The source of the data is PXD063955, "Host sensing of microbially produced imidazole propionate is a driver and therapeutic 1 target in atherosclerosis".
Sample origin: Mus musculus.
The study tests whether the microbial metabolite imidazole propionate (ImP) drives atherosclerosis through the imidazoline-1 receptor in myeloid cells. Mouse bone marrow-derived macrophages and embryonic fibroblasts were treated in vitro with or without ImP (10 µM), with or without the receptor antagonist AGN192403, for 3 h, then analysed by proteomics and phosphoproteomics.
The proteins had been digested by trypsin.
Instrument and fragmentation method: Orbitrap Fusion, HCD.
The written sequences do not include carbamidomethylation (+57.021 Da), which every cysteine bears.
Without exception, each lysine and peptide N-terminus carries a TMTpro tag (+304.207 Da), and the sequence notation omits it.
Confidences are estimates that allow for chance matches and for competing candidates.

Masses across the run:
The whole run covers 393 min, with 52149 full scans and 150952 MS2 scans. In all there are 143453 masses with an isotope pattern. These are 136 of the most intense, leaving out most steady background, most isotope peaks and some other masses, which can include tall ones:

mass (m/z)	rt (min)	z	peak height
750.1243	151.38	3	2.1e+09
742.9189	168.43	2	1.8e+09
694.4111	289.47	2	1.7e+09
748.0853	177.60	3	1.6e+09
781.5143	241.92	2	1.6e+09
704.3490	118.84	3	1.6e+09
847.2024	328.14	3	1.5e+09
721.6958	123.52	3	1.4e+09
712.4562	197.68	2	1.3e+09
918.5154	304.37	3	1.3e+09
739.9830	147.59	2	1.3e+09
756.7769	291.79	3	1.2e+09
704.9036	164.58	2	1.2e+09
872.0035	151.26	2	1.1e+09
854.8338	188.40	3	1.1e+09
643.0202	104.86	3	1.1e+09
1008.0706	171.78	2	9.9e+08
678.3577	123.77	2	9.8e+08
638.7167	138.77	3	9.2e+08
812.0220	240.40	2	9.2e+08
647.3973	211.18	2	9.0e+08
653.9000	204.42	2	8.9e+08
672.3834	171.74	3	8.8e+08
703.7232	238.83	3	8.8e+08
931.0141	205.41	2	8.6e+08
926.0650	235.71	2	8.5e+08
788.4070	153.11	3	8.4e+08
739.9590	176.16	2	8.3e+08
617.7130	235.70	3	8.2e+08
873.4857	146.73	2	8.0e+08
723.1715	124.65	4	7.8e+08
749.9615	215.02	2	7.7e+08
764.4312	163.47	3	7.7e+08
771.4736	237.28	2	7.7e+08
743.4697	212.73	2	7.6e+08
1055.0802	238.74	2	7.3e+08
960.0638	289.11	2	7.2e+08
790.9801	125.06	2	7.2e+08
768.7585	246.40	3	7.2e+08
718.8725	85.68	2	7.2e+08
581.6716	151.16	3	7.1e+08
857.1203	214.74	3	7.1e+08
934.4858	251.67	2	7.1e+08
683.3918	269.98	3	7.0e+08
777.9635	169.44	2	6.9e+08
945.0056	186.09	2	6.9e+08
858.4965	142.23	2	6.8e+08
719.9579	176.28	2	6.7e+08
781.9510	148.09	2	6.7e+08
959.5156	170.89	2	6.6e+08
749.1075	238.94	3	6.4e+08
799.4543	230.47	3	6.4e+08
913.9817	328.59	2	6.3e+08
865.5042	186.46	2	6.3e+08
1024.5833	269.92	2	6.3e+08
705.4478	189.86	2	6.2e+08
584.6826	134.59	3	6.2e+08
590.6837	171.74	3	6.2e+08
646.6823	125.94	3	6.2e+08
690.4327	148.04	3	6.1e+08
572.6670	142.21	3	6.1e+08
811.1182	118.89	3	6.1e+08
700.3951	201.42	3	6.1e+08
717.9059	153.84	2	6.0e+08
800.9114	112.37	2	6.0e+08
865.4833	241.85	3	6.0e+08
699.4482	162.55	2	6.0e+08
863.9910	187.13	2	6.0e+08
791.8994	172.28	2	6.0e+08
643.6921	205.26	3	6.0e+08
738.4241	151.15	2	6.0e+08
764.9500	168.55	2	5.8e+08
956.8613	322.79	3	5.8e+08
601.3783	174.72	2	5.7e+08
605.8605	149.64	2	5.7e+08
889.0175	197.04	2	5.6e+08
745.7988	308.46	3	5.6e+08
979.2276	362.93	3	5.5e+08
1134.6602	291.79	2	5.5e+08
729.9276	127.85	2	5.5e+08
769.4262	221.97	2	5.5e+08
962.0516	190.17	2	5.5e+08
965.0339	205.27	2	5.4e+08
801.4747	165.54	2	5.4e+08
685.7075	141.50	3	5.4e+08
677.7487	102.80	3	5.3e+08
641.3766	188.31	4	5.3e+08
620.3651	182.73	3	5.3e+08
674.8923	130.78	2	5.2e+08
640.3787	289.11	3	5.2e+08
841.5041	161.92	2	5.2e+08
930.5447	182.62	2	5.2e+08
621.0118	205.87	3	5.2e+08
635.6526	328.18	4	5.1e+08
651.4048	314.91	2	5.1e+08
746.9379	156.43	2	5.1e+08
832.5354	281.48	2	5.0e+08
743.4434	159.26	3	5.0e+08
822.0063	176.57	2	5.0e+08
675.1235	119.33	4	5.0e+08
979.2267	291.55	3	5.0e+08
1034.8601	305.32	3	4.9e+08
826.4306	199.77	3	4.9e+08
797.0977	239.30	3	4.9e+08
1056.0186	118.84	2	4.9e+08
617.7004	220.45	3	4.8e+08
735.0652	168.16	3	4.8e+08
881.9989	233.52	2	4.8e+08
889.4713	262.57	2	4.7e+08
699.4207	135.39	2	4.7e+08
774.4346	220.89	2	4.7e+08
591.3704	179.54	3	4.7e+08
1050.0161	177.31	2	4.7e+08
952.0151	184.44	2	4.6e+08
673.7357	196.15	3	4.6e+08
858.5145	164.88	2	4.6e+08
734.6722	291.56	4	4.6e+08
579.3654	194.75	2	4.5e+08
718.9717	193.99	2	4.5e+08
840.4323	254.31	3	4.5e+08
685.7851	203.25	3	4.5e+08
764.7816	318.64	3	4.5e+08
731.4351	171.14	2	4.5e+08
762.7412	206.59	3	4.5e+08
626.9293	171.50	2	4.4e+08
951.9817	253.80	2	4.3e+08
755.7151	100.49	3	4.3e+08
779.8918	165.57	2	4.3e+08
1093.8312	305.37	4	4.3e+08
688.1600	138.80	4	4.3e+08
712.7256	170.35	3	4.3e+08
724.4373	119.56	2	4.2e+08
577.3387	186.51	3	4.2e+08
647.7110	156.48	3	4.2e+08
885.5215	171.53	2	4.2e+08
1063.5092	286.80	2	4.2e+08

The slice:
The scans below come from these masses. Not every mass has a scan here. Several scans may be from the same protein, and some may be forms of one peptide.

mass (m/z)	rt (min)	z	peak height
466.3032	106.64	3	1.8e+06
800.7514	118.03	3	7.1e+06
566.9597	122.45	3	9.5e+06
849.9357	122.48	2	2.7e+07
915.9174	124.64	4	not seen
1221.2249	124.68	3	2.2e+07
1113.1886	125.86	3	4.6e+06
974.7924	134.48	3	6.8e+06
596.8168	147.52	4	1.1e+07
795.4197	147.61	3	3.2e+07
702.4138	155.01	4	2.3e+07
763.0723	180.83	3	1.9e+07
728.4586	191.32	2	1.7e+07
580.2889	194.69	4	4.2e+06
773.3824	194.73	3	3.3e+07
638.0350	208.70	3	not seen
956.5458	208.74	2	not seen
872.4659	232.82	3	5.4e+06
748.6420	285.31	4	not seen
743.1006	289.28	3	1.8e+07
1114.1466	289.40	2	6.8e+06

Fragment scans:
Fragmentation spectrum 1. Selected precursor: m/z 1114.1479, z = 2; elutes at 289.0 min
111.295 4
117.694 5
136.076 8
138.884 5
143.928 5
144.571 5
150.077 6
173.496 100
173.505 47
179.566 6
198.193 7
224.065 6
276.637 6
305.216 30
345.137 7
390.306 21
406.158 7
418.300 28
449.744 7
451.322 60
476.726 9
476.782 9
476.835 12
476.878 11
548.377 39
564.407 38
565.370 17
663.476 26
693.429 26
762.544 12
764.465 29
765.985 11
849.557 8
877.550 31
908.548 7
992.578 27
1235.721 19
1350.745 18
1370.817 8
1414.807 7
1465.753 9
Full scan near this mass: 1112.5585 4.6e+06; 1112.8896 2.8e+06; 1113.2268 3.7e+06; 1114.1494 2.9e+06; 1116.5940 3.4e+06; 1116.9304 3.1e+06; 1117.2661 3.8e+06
Ion assignments: 451.322 y_1 +K; 564.407 y_2 +L; 663.476 y_3 +V; 762.544 y_4 +V; 1235.721 y_9; 1350.745 y_10 +N[Deamidated]; 418.300 b_1 +I; 565.370 b_2 +F; 693.429 b_3 +Q; 764.465 b_4 +A; 877.550 b_5 +L; 992.578 b_6 +N[Deamidated]; 1465.753 b_11; 390.306 a_1; 849.557 a_5; 305.216 whole tag
Assignment: IFQALN[Deamidated]GATDEVVLK
Match confidence: confident
From: Procollagen-lysine,2-oxoglutarate 5-dioxygenase 2 (Plod2, Q9R0B9)

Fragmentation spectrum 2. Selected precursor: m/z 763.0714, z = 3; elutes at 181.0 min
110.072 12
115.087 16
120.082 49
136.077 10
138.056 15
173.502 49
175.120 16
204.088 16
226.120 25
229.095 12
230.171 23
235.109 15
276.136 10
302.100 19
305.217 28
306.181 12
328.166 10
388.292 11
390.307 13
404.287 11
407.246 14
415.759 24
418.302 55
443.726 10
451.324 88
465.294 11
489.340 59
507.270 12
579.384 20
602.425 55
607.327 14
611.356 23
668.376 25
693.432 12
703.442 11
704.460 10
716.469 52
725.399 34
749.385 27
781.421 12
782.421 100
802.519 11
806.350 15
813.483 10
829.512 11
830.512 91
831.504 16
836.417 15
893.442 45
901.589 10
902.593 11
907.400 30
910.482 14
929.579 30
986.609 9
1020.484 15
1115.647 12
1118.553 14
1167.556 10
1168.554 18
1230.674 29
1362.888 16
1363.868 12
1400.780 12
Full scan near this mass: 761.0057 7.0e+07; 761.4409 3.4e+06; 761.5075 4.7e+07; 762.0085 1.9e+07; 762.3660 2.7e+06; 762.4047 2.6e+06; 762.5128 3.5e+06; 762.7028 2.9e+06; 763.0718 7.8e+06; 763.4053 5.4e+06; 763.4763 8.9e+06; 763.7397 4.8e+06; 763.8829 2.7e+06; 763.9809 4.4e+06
Ion assignments: 451.324 y_1 +K; 611.356 y_2 +C; 306.181 y_2^2+; 668.376 y_3 +G; 725.399 y_4 +G; 782.421 y_5 +G; 910.482 y_6 +Q; 418.302 b_1 +I; 489.340 b_2 +A; 602.425 b_3 +L; 716.469 b_4 +N; 830.512 b_5 +N; 929.579 b_6 +V; 986.609 b_7 +G; 1115.647 b_8 +E; 1230.674 b_9 +D; 813.483 b_5-NH3; 390.307 a_1; 802.519 a_5; 901.589 a_6; 229.095 internal-NN; 276.136 internal-FQ; 302.100 internal-GED; 328.166 internal-NNV; 120.082 Imm-F; 305.217 whole tag; 902.593 a_6 isotope
Assignment: IALNNVGEDFQGGGCK
Match confidence: confident
From: Procollagen-lysine,2-oxoglutarate 5-dioxygenase 2 (Plod2, Q9R0B9)

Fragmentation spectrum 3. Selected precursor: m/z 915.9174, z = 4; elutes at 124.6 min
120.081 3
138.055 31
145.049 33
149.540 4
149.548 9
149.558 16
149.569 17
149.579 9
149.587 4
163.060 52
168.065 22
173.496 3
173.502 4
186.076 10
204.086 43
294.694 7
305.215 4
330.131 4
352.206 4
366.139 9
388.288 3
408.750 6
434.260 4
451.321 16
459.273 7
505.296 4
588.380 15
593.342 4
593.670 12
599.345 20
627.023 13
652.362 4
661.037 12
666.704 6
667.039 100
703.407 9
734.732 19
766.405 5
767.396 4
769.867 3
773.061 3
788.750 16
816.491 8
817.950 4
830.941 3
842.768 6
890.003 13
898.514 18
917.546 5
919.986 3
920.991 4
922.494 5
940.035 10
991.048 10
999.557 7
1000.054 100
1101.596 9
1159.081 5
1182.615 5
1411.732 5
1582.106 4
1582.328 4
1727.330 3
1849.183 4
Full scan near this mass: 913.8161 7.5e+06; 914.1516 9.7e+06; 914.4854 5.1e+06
Ion assignments: 451.321 y_1 +K; 588.380 y_2 +H; 294.694 y_2^2+; 703.407 y_3 +D; 352.206 y_3^2+; 816.491 y_4 +L; 408.750 y_4^2+; 917.546 y_5 +T; 459.273 y_5^2+; 434.260 b_1 +E; 505.296 b_2 +A; 652.362 b_3 +F; 766.405 b_4 +N; 138.055 HexNAc fragment oxonium; 168.065 HexNAc-2H2O oxonium; 186.076 HexNAc-H2O oxonium; 204.086 HexNAc oxonium; 366.139 HexHexNAc oxonium; 599.345 Y0^3+; 667.039 Y1^3+; 734.732 Y2^3+; 788.750 Y3^3+; 842.768 Y4^3+; 898.514 Y0^2+; 1000.054 Y1^2+; 1101.596 Y2^2+; 1182.615 Y3^2+; 120.081 Imm-F; 305.215 whole tag
Assignment: EAFN[Glycan:HexNAc2Hex9]ITLDHK
Match confidence: probable
From: Procollagen-lysine,2-oxoglutarate 5-dioxygenase 2 (Plod2, Q9R0B9)

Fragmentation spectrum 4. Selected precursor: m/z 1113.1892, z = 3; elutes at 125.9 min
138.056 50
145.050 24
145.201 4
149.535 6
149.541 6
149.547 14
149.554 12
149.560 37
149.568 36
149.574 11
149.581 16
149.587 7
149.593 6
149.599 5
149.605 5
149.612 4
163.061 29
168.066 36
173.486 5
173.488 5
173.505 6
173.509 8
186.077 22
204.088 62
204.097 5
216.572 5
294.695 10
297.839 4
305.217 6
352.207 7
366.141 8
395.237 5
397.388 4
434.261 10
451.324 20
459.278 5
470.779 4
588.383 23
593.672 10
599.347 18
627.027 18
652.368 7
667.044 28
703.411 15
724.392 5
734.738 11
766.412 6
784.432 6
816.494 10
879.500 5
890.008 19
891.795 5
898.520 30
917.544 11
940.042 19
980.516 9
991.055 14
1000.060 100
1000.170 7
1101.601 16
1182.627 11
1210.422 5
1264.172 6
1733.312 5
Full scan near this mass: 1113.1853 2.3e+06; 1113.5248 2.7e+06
Ion assignments: 451.324 y_1 +K; 588.383 y_2 +H; 294.695 y_2^2+; 703.411 y_3 +D; 352.207 y_3^2+; 816.494 y_4 +L; 917.544 y_5 +T; 459.278 y_5^2+; 434.261 b_1 +E; 652.368 b_3 +AF; 766.412 b_4 +N; 879.500 b_5 +I; 138.056 HexNAc fragment oxonium; 168.066 HexNAc-2H2O oxonium; 186.077 HexNAc-H2O oxonium; 204.088 HexNAc oxonium; 366.141 HexHexNAc oxonium; 599.347 Y0^3+; 667.044 Y1^3+; 734.738 Y2^3+; 898.520 Y0^2+; 1000.060 Y1^2+; 1101.601 Y2^2+; 1182.627 Y3^2+; 305.217 whole tag
Assignment: EAFN[Glycan:HexNAc2Hex7]ITLDHK selected as M+1
Match confidence: probable
From: Procollagen-lysine,2-oxoglutarate 5-dioxygenase 2 (Plod2, Q9R0B9)

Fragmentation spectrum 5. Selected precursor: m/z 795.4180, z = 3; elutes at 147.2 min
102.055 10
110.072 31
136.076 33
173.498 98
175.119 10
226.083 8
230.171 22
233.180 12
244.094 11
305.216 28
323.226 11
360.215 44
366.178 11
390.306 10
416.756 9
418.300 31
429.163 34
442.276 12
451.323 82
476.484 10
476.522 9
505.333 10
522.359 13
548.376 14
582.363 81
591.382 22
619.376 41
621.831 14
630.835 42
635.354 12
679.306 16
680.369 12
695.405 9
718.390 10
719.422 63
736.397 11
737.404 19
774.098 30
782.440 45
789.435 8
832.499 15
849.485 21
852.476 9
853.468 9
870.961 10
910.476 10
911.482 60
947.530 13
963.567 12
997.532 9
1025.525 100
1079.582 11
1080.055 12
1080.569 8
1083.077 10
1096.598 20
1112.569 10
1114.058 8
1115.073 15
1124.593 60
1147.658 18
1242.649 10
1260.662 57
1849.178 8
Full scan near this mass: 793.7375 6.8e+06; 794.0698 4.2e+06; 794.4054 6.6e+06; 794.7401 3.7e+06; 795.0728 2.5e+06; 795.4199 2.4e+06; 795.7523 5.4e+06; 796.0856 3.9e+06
Ion assignments: 451.323 y_1 +K; 582.363 y_2 +M; 719.422 y_3 +H; 360.215 y_3^2+; 832.499 y_4 +I; 416.756 y_4^2+; 947.530 y_5 +D; 1260.662 y_8 +PTD; 630.835 y_8^2+; 680.369 y_9^2+ +V; 418.300 b_1 +I; 505.333 b_2 +S; 619.376 b_4 +GG; 782.440 b_5 +Y; 911.482 b_6 +E; 1025.525 b_7 +N; 1124.593 b_8 +V; 1242.649 y_8-H2O; 621.831 y_8-H2O^2+; 390.306 a_1; 591.382 a_4; 997.532 a_7; 1096.598 a_8; 226.083 internal-EN-H2O; 244.094 internal-EN; 366.178 internal-DIH; 429.163 internal-PTDD; 679.306 internal-PTDDIH; 102.055 Imm-E; 110.072 Imm-H; 136.076 Imm-Y; 305.216 whole tag
Assignment: ISGGYENVPTDDIHMK
Match confidence: confident
From: Procollagen-lysine,2-oxoglutarate 5-dioxygenase 2 (Plod2, Q9R0B9)

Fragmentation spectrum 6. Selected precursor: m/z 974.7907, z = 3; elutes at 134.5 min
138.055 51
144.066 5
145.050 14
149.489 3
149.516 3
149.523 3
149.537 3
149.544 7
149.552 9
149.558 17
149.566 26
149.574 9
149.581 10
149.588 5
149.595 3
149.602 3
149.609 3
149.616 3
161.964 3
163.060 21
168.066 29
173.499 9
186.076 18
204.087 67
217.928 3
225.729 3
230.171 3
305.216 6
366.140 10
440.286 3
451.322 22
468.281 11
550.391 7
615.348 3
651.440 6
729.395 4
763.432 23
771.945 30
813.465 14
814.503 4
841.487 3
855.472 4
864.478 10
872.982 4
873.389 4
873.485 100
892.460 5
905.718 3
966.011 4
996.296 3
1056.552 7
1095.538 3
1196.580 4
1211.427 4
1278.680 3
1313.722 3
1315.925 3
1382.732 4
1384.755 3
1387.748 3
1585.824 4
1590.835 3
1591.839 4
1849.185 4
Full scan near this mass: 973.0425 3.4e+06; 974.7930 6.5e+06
Ion assignments: 451.322 y_1 +K; 550.391 y_2 +V; 651.440 y_3 +T; 814.503 y_4 +Y; 468.281 b_1 +Y; 615.348 b_2 +F; 729.395 b_3 +N; 892.460 b_4 +Y; 440.286 a_1; 138.055 HexNAc fragment oxonium; 144.066 HexNAc fragment oxonium; 168.066 HexNAc-2H2O oxonium; 186.076 HexNAc-H2O oxonium; 204.087 HexNAc oxonium; 366.140 HexHexNAc oxonium; 771.945 Y0^2+; 873.485 Y1^2+; 305.216 whole tag
Assignment: YFN[Glycan:HexNAc2Hex6]YTVK selected as M+1
Match confidence: probable
From: Procollagen-lysine,2-oxoglutarate 5-dioxygenase 2 (Plod2, Q9R0B9)

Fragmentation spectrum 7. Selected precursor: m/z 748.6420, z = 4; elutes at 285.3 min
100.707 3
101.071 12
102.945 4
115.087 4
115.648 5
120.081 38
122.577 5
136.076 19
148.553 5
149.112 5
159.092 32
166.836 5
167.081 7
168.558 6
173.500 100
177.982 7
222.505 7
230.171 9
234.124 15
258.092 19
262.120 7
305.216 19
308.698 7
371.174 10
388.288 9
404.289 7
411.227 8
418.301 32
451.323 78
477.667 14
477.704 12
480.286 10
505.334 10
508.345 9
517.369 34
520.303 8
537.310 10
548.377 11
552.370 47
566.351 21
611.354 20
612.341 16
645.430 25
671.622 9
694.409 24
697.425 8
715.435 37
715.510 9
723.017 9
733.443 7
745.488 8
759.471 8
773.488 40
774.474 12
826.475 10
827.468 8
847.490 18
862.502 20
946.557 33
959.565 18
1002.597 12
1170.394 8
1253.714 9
Ion assignments: 451.323 y_1 +K; 552.370 y_2 +T; 715.435 y_3 +Y; 862.502 y_4 +F; 418.301 b_1 +L; 517.369 b_2 +V; 645.430 b_3 +Q; 773.488 b_4 +Q; 959.565 b_5 +W; 697.425 y_3-H2O; 745.488 a_4; 101.071 Imm-Q; 120.081 Imm-F; 136.076 Imm-Y; 159.092 Imm-W; 305.216 whole tag
Assignment: LVQQWNLQDNDDDQLFYTK
Match confidence: confident
From: Procollagen-lysine,2-oxoglutarate 5-dioxygenase 2 (Plod2, Q9R0B9)

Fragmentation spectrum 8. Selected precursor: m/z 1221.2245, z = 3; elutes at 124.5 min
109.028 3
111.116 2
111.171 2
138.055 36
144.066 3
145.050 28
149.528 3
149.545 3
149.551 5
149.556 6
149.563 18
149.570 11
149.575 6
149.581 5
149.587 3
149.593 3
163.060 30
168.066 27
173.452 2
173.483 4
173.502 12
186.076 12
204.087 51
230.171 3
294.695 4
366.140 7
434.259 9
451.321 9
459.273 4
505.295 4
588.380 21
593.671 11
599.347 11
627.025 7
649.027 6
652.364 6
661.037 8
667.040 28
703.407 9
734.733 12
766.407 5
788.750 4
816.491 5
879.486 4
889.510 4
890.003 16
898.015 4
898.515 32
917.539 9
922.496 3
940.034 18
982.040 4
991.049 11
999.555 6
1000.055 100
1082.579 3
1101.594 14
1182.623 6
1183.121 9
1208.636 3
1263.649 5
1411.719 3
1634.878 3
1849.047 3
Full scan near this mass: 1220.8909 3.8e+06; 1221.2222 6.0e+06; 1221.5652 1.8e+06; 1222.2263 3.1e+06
Ion assignments: 451.321 y_1 +K; 588.380 y_2 +H; 294.695 y_2^2+; 703.407 y_3 +D; 816.491 y_4 +L; 917.539 y_5 +T; 459.273 y_5^2+; 434.259 b_1 +E; 505.295 b_2 +A; 652.364 b_3 +F; 766.407 b_4 +N; 879.486 b_5 +I; 138.055 HexNAc fragment oxonium; 144.066 HexNAc fragment oxonium; 168.066 HexNAc-2H2O oxonium; 186.076 HexNAc-H2O oxonium; 204.087 HexNAc oxonium; 366.140 HexHexNAc oxonium; 599.347 Y0^3+; 667.040 Y1^3+; 734.733 Y2^3+; 788.750 Y3^3+; 898.515 Y0^2+; 1000.055 Y1^2+; 1101.594 Y2^2+; 1182.623 Y3^2+; 1263.649 Y4^2+; 1183.121 Y3^2+ isotope
Assignment: EAFN[Glycan:HexNAc2Hex9]ITLDHK selected as M+1
Match confidence: probable
From: Procollagen-lysine,2-oxoglutarate 5-dioxygenase 2 (Plod2, Q9R0B9)

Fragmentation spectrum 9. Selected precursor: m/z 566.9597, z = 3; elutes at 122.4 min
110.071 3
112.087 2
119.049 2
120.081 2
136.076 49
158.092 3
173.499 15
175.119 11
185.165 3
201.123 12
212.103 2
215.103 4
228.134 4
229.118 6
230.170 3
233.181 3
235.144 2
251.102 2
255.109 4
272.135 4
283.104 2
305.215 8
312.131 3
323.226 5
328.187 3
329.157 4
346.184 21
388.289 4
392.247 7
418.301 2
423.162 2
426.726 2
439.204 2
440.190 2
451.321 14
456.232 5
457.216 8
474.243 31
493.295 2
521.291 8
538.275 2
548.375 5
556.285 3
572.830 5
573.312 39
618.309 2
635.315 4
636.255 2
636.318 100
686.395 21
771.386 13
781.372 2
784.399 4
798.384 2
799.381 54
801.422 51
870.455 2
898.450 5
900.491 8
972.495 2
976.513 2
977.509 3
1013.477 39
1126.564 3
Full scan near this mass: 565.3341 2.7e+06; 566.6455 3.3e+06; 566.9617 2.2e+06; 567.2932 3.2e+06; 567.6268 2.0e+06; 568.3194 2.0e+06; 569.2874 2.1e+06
Ion assignments: 175.119 y_1 +R; 346.184 y_3 +GN; 474.243 y_4 +Q; 573.312 y_5 +V; 686.395 y_6 +I; 801.422 y_7 +D; 900.491 y_8 +V; 392.247 b_1 +S; 521.291 b_2 +E; 636.318 b_3 +D; 799.381 b_4 +Y; 898.450 b_5 +V; 1013.477 b_6 +D; 1126.564 b_7 +I; 158.092 y_1-NH3; 272.135 y_2-NH3; 329.157 y_3-NH3; 456.232 y_4-H2O; 457.216 y_4-NH3; 556.285 y_5-NH3; 784.399 y_7-NH3; 618.309 b_3-H2O; 781.372 b_4-H2O; 493.295 a_2; 771.386 a_4; 870.455 a_5; 201.123 internal-DI-CO; 215.103 internal-VD; 228.134 internal-VQ; 229.118 internal-DI; 328.187 internal-VDI; 112.087 Imm-R-NH3; 136.076 Imm-Y; 305.215 whole tag
Assignment: SEDYVDIVQGNR
Match confidence: confident
From: Procollagen-lysine,2-oxoglutarate 5-dioxygenase 2 (Plod2, Q9R0B9)

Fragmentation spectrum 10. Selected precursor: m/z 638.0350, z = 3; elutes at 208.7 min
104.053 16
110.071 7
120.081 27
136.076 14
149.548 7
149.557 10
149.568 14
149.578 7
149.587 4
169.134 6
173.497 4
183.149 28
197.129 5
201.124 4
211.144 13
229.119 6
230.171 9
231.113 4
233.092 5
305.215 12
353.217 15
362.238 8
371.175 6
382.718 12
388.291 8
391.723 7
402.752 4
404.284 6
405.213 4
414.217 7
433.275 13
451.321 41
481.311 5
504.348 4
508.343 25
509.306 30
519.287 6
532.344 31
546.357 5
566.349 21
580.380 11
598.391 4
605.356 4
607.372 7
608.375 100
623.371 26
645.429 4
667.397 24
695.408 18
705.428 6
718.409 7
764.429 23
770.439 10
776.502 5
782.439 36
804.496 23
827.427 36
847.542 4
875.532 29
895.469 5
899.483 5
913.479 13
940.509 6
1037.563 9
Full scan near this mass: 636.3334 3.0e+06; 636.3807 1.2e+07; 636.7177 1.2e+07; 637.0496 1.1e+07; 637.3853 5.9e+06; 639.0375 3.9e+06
Ion assignments: 451.321 y_1 +K; 566.349 y_2 +D; 667.397 y_3 +T; 827.427 y_4 +C; 414.217 y_4^2+; 940.509 y_5 +I; 1037.563 y_6 +P; 519.287 y_6^2+; 362.238 b_1 +G; 509.306 b_2 +F; 608.375 b_3 +V; 705.428 b_4 +P; 804.496 b_5 +V; 875.532 b_6 +A; 405.213 y_4-H2O^2+; 481.311 a_2; 580.380 a_3; 776.502 a_5; 847.542 a_6; 169.134 internal-VP-CO; 183.149 internal-PI-CO; 197.129 internal-VP; 211.144 internal-PI; 371.175 internal-PIC; 120.081 Imm-F; 305.215 whole tag
Assignment: GFVPVAPICTDK
Match confidence: confident
From: Putative protein-lysine deacylase ABHD14B (Abhd14b, Q8VCR7)

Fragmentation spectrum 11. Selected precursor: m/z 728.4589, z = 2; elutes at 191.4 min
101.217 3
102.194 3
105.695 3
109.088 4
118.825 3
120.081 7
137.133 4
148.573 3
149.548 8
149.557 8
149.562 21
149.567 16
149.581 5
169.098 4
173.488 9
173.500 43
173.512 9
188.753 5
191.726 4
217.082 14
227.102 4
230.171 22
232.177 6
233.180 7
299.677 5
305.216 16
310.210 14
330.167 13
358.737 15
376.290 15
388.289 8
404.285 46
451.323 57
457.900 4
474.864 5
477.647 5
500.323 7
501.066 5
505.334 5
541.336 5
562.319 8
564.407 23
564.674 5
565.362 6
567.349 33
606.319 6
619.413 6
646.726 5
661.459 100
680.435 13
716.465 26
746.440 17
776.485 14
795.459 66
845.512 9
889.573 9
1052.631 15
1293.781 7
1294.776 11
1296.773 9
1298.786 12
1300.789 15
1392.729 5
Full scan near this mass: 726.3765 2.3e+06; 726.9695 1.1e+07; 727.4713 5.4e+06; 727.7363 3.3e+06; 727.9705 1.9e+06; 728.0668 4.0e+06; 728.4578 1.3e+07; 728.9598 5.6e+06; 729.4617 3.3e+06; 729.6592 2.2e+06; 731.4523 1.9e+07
Ion assignments: 451.323 y_1 +K; 564.407 y_2 +L; 661.459 y_3 +P; 776.485 y_4 +D; 889.573 y_5 +I; 1052.631 y_6 +Y; 404.285 b_1 +V; 567.349 b_2 +Y; 680.435 b_3 +I; 795.459 b_4 +D; 376.290 a_1; 305.216 whole tag
Assignment: VYIDPLK
Match confidence: confident
From: Procollagen-lysine,2-oxoglutarate 5-dioxygenase 2 (Plod2, Q9R0B9)
Likely also present: QELAVFCSPEPPAK (3+, m/z 727.74): 562.319 b_2; 619.413 y_3; 716.465 y_4; 746.440 b_4; 845.512 b_5

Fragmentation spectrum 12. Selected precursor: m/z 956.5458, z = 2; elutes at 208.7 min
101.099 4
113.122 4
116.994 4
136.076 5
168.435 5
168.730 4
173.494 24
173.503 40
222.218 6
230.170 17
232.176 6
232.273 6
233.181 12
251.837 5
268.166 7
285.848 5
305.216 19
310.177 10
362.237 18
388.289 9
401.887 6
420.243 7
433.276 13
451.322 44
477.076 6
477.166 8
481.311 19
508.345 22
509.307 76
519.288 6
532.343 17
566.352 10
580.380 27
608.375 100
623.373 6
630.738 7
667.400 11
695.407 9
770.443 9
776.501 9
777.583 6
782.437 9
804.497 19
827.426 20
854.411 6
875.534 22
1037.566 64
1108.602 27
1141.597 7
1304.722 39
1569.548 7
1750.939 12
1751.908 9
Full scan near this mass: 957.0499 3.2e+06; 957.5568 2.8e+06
Same neutral mass as scan 10, in a different charge state and at about the same time. Shared peaks include scan 10's b_5, b_6, y_1, y_2, y_3, y_4, y_6 and y_6^2+.
Ion assignments: 451.322 y_1 +K; 566.352 y_2 +D; 667.400 y_3 +T; 827.426 y_4 +C; 1037.566 y_6 +PI; 519.288 y_6^2+; 1108.602 y_7 +A; 1304.722 y_9 +PV; 362.237 b_1 +G; 509.307 b_2 +F; 608.375 b_3 +V; 804.497 b_5 +PV; 875.534 b_6 +A; 481.311 a_2; 580.380 a_3; 776.501 a_5; 268.166 internal-PVA; 305.216 whole tag
Assignment: GFVPVAPICTDK
Match confidence: confident
From: Putative protein-lysine deacylase ABHD14B (Abhd14b, Q8VCR7)

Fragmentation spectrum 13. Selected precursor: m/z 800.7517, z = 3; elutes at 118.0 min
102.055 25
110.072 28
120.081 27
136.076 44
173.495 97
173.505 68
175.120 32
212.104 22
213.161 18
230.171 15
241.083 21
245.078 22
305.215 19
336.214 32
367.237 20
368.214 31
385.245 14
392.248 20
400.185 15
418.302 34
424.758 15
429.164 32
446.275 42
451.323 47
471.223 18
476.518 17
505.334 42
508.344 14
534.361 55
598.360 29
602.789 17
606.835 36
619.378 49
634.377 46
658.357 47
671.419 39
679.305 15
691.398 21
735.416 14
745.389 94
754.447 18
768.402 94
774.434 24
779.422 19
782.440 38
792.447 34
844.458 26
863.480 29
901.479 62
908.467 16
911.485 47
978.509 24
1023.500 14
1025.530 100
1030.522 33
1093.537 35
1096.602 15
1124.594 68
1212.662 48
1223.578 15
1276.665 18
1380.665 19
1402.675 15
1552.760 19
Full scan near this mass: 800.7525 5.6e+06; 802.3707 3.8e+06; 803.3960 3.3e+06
Against scan 5, the neutral mass is about 16.00 Da heavier. Recurring here: scan 5's b_1, b_2, b_4, b_5, b_6, b_7, b_8 and y_1. Shifted by that mass, divided by the ion's charge: that scan's y_2 to 598.360, y_3 to 735.416, y_3^2+ to 368.214, y_4^2+ to 424.758, y_8 to 1276.665.
Ion assignments: 451.323 y_1 +K; 598.360 y_2 +M[Oxidation]; 735.416 y_3 +H; 368.214 y_3^2+; 424.758 y_4^2+ +I; 1276.665 y_8; 745.389 y_10^2+ +NV; 418.302 b_1 +I; 505.334 b_2 +S; 619.378 b_4 +GG; 782.440 b_5 +Y; 911.485 b_6 +E; 1025.530 b_7 +N; 1124.594 b_8 +V; 1552.760 b_12; 671.419 y_3-CH4SO; 336.214 y_3-CH4SO^2+; 1212.662 y_8-CH4SO; 534.361 a_3; 754.447 a_5; 1096.602 a_8; 779.422 prec-CH4SO^3+; 429.164 internal-PTDD; 679.305 internal-PTDDIH; 102.055 Imm-E; 110.072 Imm-H; 136.076 Imm-Y; 305.215 whole tag
Assignment: ISGGYENVPTDDIHM[Oxidation]K
Match confidence: confident
From: Procollagen-lysine,2-oxoglutarate 5-dioxygenase 2 (Plod2, Q9R0B9)

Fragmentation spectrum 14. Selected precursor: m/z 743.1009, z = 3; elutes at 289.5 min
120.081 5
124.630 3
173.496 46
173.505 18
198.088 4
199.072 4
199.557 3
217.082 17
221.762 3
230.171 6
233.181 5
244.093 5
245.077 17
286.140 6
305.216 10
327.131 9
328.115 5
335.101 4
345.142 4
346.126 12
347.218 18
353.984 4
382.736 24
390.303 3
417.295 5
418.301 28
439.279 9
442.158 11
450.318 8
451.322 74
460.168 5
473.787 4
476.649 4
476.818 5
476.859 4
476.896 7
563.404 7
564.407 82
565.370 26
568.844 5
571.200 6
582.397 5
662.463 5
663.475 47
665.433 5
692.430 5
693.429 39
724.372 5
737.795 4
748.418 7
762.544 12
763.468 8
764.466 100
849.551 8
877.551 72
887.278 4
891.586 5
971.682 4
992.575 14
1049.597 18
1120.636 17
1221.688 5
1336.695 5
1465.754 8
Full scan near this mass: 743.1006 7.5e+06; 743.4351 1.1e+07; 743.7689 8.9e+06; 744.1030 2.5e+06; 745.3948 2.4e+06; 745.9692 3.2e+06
The same neutral mass as scan 1, at another charge. Recurring here: scan 1's b_4, b_5, b_6, b_11, y_1, y_2, y_3 and y_4.
Ion assignments: 451.322 y_1 +K; 564.407 y_2 +L; 663.475 y_3 +V; 762.544 y_4 +V; 891.586 y_5 +E; 418.301 b_1 +I; 565.370 b_2 +F; 693.429 b_3 +Q; 764.466 b_4 +A; 877.551 b_5 +L; 992.575 b_6 +N[Deamidated]; 1049.597 b_7 +G; 1120.636 b_8 +A; 1221.688 b_9 +T; 1465.754 b_11 +DE; 390.303 a_1; 665.433 a_3; 849.551 a_5; 199.072 internal-TD-H2O; 217.082 internal-TD; 244.093 internal-N[Deamidated]GA; 245.077 internal-DE; 286.140 internal-LN[Deamidated]G; 328.115 internal-TDE-H2O; 345.142 internal-N[Deamidated]GAT; 346.126 internal-TDE; 120.081 Imm-F; 305.216 whole tag
Assignment: IFQALN[Deamidated]GATDEVVLK
Match confidence: confident
From: Procollagen-lysine,2-oxoglutarate 5-dioxygenase 2 (Plod2, Q9R0B9)

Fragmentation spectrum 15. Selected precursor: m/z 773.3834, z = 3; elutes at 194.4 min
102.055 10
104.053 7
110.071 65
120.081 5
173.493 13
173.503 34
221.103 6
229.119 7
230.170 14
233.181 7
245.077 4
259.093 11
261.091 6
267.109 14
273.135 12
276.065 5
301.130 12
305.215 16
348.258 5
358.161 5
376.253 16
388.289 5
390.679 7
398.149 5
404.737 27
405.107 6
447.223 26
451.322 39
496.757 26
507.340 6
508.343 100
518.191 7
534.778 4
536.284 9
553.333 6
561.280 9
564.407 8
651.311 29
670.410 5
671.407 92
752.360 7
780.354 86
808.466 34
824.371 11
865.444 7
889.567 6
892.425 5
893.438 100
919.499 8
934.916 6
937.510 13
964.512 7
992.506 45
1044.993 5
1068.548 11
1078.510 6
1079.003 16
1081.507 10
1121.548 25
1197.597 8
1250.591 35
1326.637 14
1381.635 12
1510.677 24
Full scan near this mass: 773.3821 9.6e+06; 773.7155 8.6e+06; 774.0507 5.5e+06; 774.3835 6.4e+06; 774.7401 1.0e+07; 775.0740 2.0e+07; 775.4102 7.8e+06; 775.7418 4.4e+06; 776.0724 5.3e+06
Ion assignments: 451.322 y_1 +K; 508.343 y_2 +G; 671.407 y_3 +Y; 808.466 y_4 +H; 404.737 y_4^2+; 937.510 y_5 +E; 1068.548 y_6 +M; 534.778 y_6^2+; 1197.597 y_7 +E; 1326.637 y_8 +E; 376.253 b_1 +A; 536.284 b_2 +C; 651.311 b_3 +D; 780.354 b_4 +E; 893.438 b_5 +L; 992.506 b_6 +V; 1121.548 b_7 +E; 1250.591 b_8 +E; 1381.635 b_9 +M; 1510.677 b_10 +E; 824.371 b_11^2+ +H; 919.499 y_5-H2O; 348.258 a_1; 752.360 a_4; 865.444 a_5; 964.512 a_6; 229.119 internal-VE; 245.077 internal-DE; 259.093 internal-EE; 261.091 internal-EM; 267.109 internal-EH; 273.135 internal-HY-CO; 276.065 internal-CD; 301.130 internal-HY; 358.161 internal-DEL; 398.149 internal-MEH; 405.107 internal-CDE; 518.191 internal-CDEL; 102.055 Imm-E; 104.053 Imm-M; 110.071 Imm-H; 305.215 whole tag
Assignment: ACDELVEEMEHYGK
Match confidence: confident
From: Procollagen-lysine,2-oxoglutarate 5-dioxygenase 2 (Plod2, Q9R0B9)

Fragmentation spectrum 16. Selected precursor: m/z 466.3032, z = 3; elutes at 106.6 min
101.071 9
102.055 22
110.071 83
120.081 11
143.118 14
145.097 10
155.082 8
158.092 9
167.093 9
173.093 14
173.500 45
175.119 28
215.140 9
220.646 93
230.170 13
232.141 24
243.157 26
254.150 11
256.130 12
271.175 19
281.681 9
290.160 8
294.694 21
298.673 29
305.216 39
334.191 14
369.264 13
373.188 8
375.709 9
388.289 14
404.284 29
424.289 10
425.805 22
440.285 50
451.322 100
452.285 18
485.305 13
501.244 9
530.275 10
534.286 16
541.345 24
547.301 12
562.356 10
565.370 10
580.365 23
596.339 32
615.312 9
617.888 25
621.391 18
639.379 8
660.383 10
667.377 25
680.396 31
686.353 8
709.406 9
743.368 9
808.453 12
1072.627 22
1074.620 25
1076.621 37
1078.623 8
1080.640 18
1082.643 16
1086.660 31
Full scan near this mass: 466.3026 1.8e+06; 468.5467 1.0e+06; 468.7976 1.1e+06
Ion assignments: 175.119 y_1 +R; 547.301 y_5; 660.383 y_6 +I; 369.264 b_1^2+ +K; 425.805 b_2^2+ +I; 562.356 b_5^2+ +AAM; 158.092 y_1-NH3; 530.275 y_5-NH3; 305.216 whole tag
Assignment: KIAAMVR
Match confidence: possible
From: Dynein axonemal heavy chain 11 (Dnah11, E9Q7N9), if the peptide is right

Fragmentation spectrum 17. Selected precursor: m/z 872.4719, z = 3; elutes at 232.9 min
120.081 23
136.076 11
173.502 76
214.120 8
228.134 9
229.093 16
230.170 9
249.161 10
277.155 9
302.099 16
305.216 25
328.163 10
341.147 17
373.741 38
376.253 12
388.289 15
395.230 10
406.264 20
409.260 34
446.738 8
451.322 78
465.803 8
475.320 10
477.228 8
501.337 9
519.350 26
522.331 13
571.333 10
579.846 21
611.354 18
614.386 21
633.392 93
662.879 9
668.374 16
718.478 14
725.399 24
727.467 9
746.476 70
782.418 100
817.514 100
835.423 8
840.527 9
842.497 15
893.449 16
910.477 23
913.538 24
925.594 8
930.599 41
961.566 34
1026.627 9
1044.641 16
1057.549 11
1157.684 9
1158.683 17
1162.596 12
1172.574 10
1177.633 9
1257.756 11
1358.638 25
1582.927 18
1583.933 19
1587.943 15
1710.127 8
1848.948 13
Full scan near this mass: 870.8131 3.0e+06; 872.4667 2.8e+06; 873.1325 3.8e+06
Compared with scan 2, this peptide measures about 328.20 Da heavier. The peaks in common include that scan's y_1, y_2, y_3, y_4, y_5 and y_6. Moved by the same mass: that scan's b_6 to 1257.756 (b_9 here).
Ion assignments: 451.322 y_1 +K; 611.354 y_2 +C; 668.374 y_3 +G; 725.399 y_4 +G; 782.418 y_5 +G; 910.477 y_6 +Q; 1057.549 y_7 +F; 1172.574 y_8 +D; 1358.638 y_10 +GE; 406.264 b_1 +T; 519.350 b_2 +I; 633.392 b_3 +N; 746.476 b_4 +I; 817.514 b_5 +A; 930.599 b_6 +L; 1044.641 b_7 +N; 1158.683 b_8 +N; 1257.756 b_9 +V; 893.449 y_6-NH3; 501.337 b_2-H2O; 1026.627 b_7-H2O; 718.478 a_4; 214.120 internal-NV; 228.134 internal-IN; 229.093 internal-NN; 302.099 internal-GED; 328.163 internal-NNV; 120.081 Imm-F; 305.216 whole tag
Assignment: TINIALNNVGEDFQGGGCK
Match confidence: probable
From: Procollagen-lysine,2-oxoglutarate 5-dioxygenase 2 (Plod2, Q9R0B9)

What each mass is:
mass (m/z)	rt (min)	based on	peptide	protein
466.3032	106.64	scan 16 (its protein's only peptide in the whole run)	KIAAMVR (uncertain)	Dnah11, if the peptide is right (rests on one peptide)
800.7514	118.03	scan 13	ISGGYENVPTDDIHM[Oxidation]K	Plod2
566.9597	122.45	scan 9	SEDYVDIVQGNR	Plod2
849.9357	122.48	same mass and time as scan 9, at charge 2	SEDYVDIVQGNR	Plod2
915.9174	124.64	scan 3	EAFN[Glycan:HexNAc2Hex9]ITLDHK	Plod2
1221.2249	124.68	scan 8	EAFN[Glycan:HexNAc2Hex9]ITLDHK selected as M+1	Plod2
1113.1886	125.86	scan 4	EAFN[Glycan:HexNAc2Hex7]ITLDHK selected as M+1	Plod2
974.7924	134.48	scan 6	YFN[Glycan:HexNAc2Hex6]YTVK selected as M+1	Plod2
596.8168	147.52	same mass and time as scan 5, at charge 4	ISGGYENVPTDDIHMK	Plod2
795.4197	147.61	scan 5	ISGGYENVPTDDIHMK	Plod2
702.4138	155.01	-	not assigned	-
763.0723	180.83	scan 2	IALNNVGEDFQGGGCK	Plod2
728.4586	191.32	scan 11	VYIDPLK	Plod2
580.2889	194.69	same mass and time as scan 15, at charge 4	ACDELVEEMEHYGK	Plod2
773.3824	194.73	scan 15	ACDELVEEMEHYGK	Plod2
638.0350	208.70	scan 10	GFVPVAPICTDK	Abhd14b
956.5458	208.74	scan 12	GFVPVAPICTDK	Abhd14b
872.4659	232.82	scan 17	TINIALNNVGEDFQGGGCK	Plod2
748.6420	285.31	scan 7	LVQQWNLQDNDDDQLFYTK	Plod2
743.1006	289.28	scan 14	IFQALN[Deamidated]GATDEVVLK	Plod2
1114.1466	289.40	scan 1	IFQALN[Deamidated]GATDEVVLK	Plod2

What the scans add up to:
- Scans 1, 2, 3, 4, 5, 6, 7, 8, 9, 11, 13, 14, 15 and 17: 10 peptides of Procollagen-lysine,2-oxoglutarate 5-dioxygenase 2 (Plod2, Q9R0B9). These scans cover residues 61-67, 179-204, 206-215, 218-232, 441-452, 575-588, 599-614 and 673-691 of its 737 residues.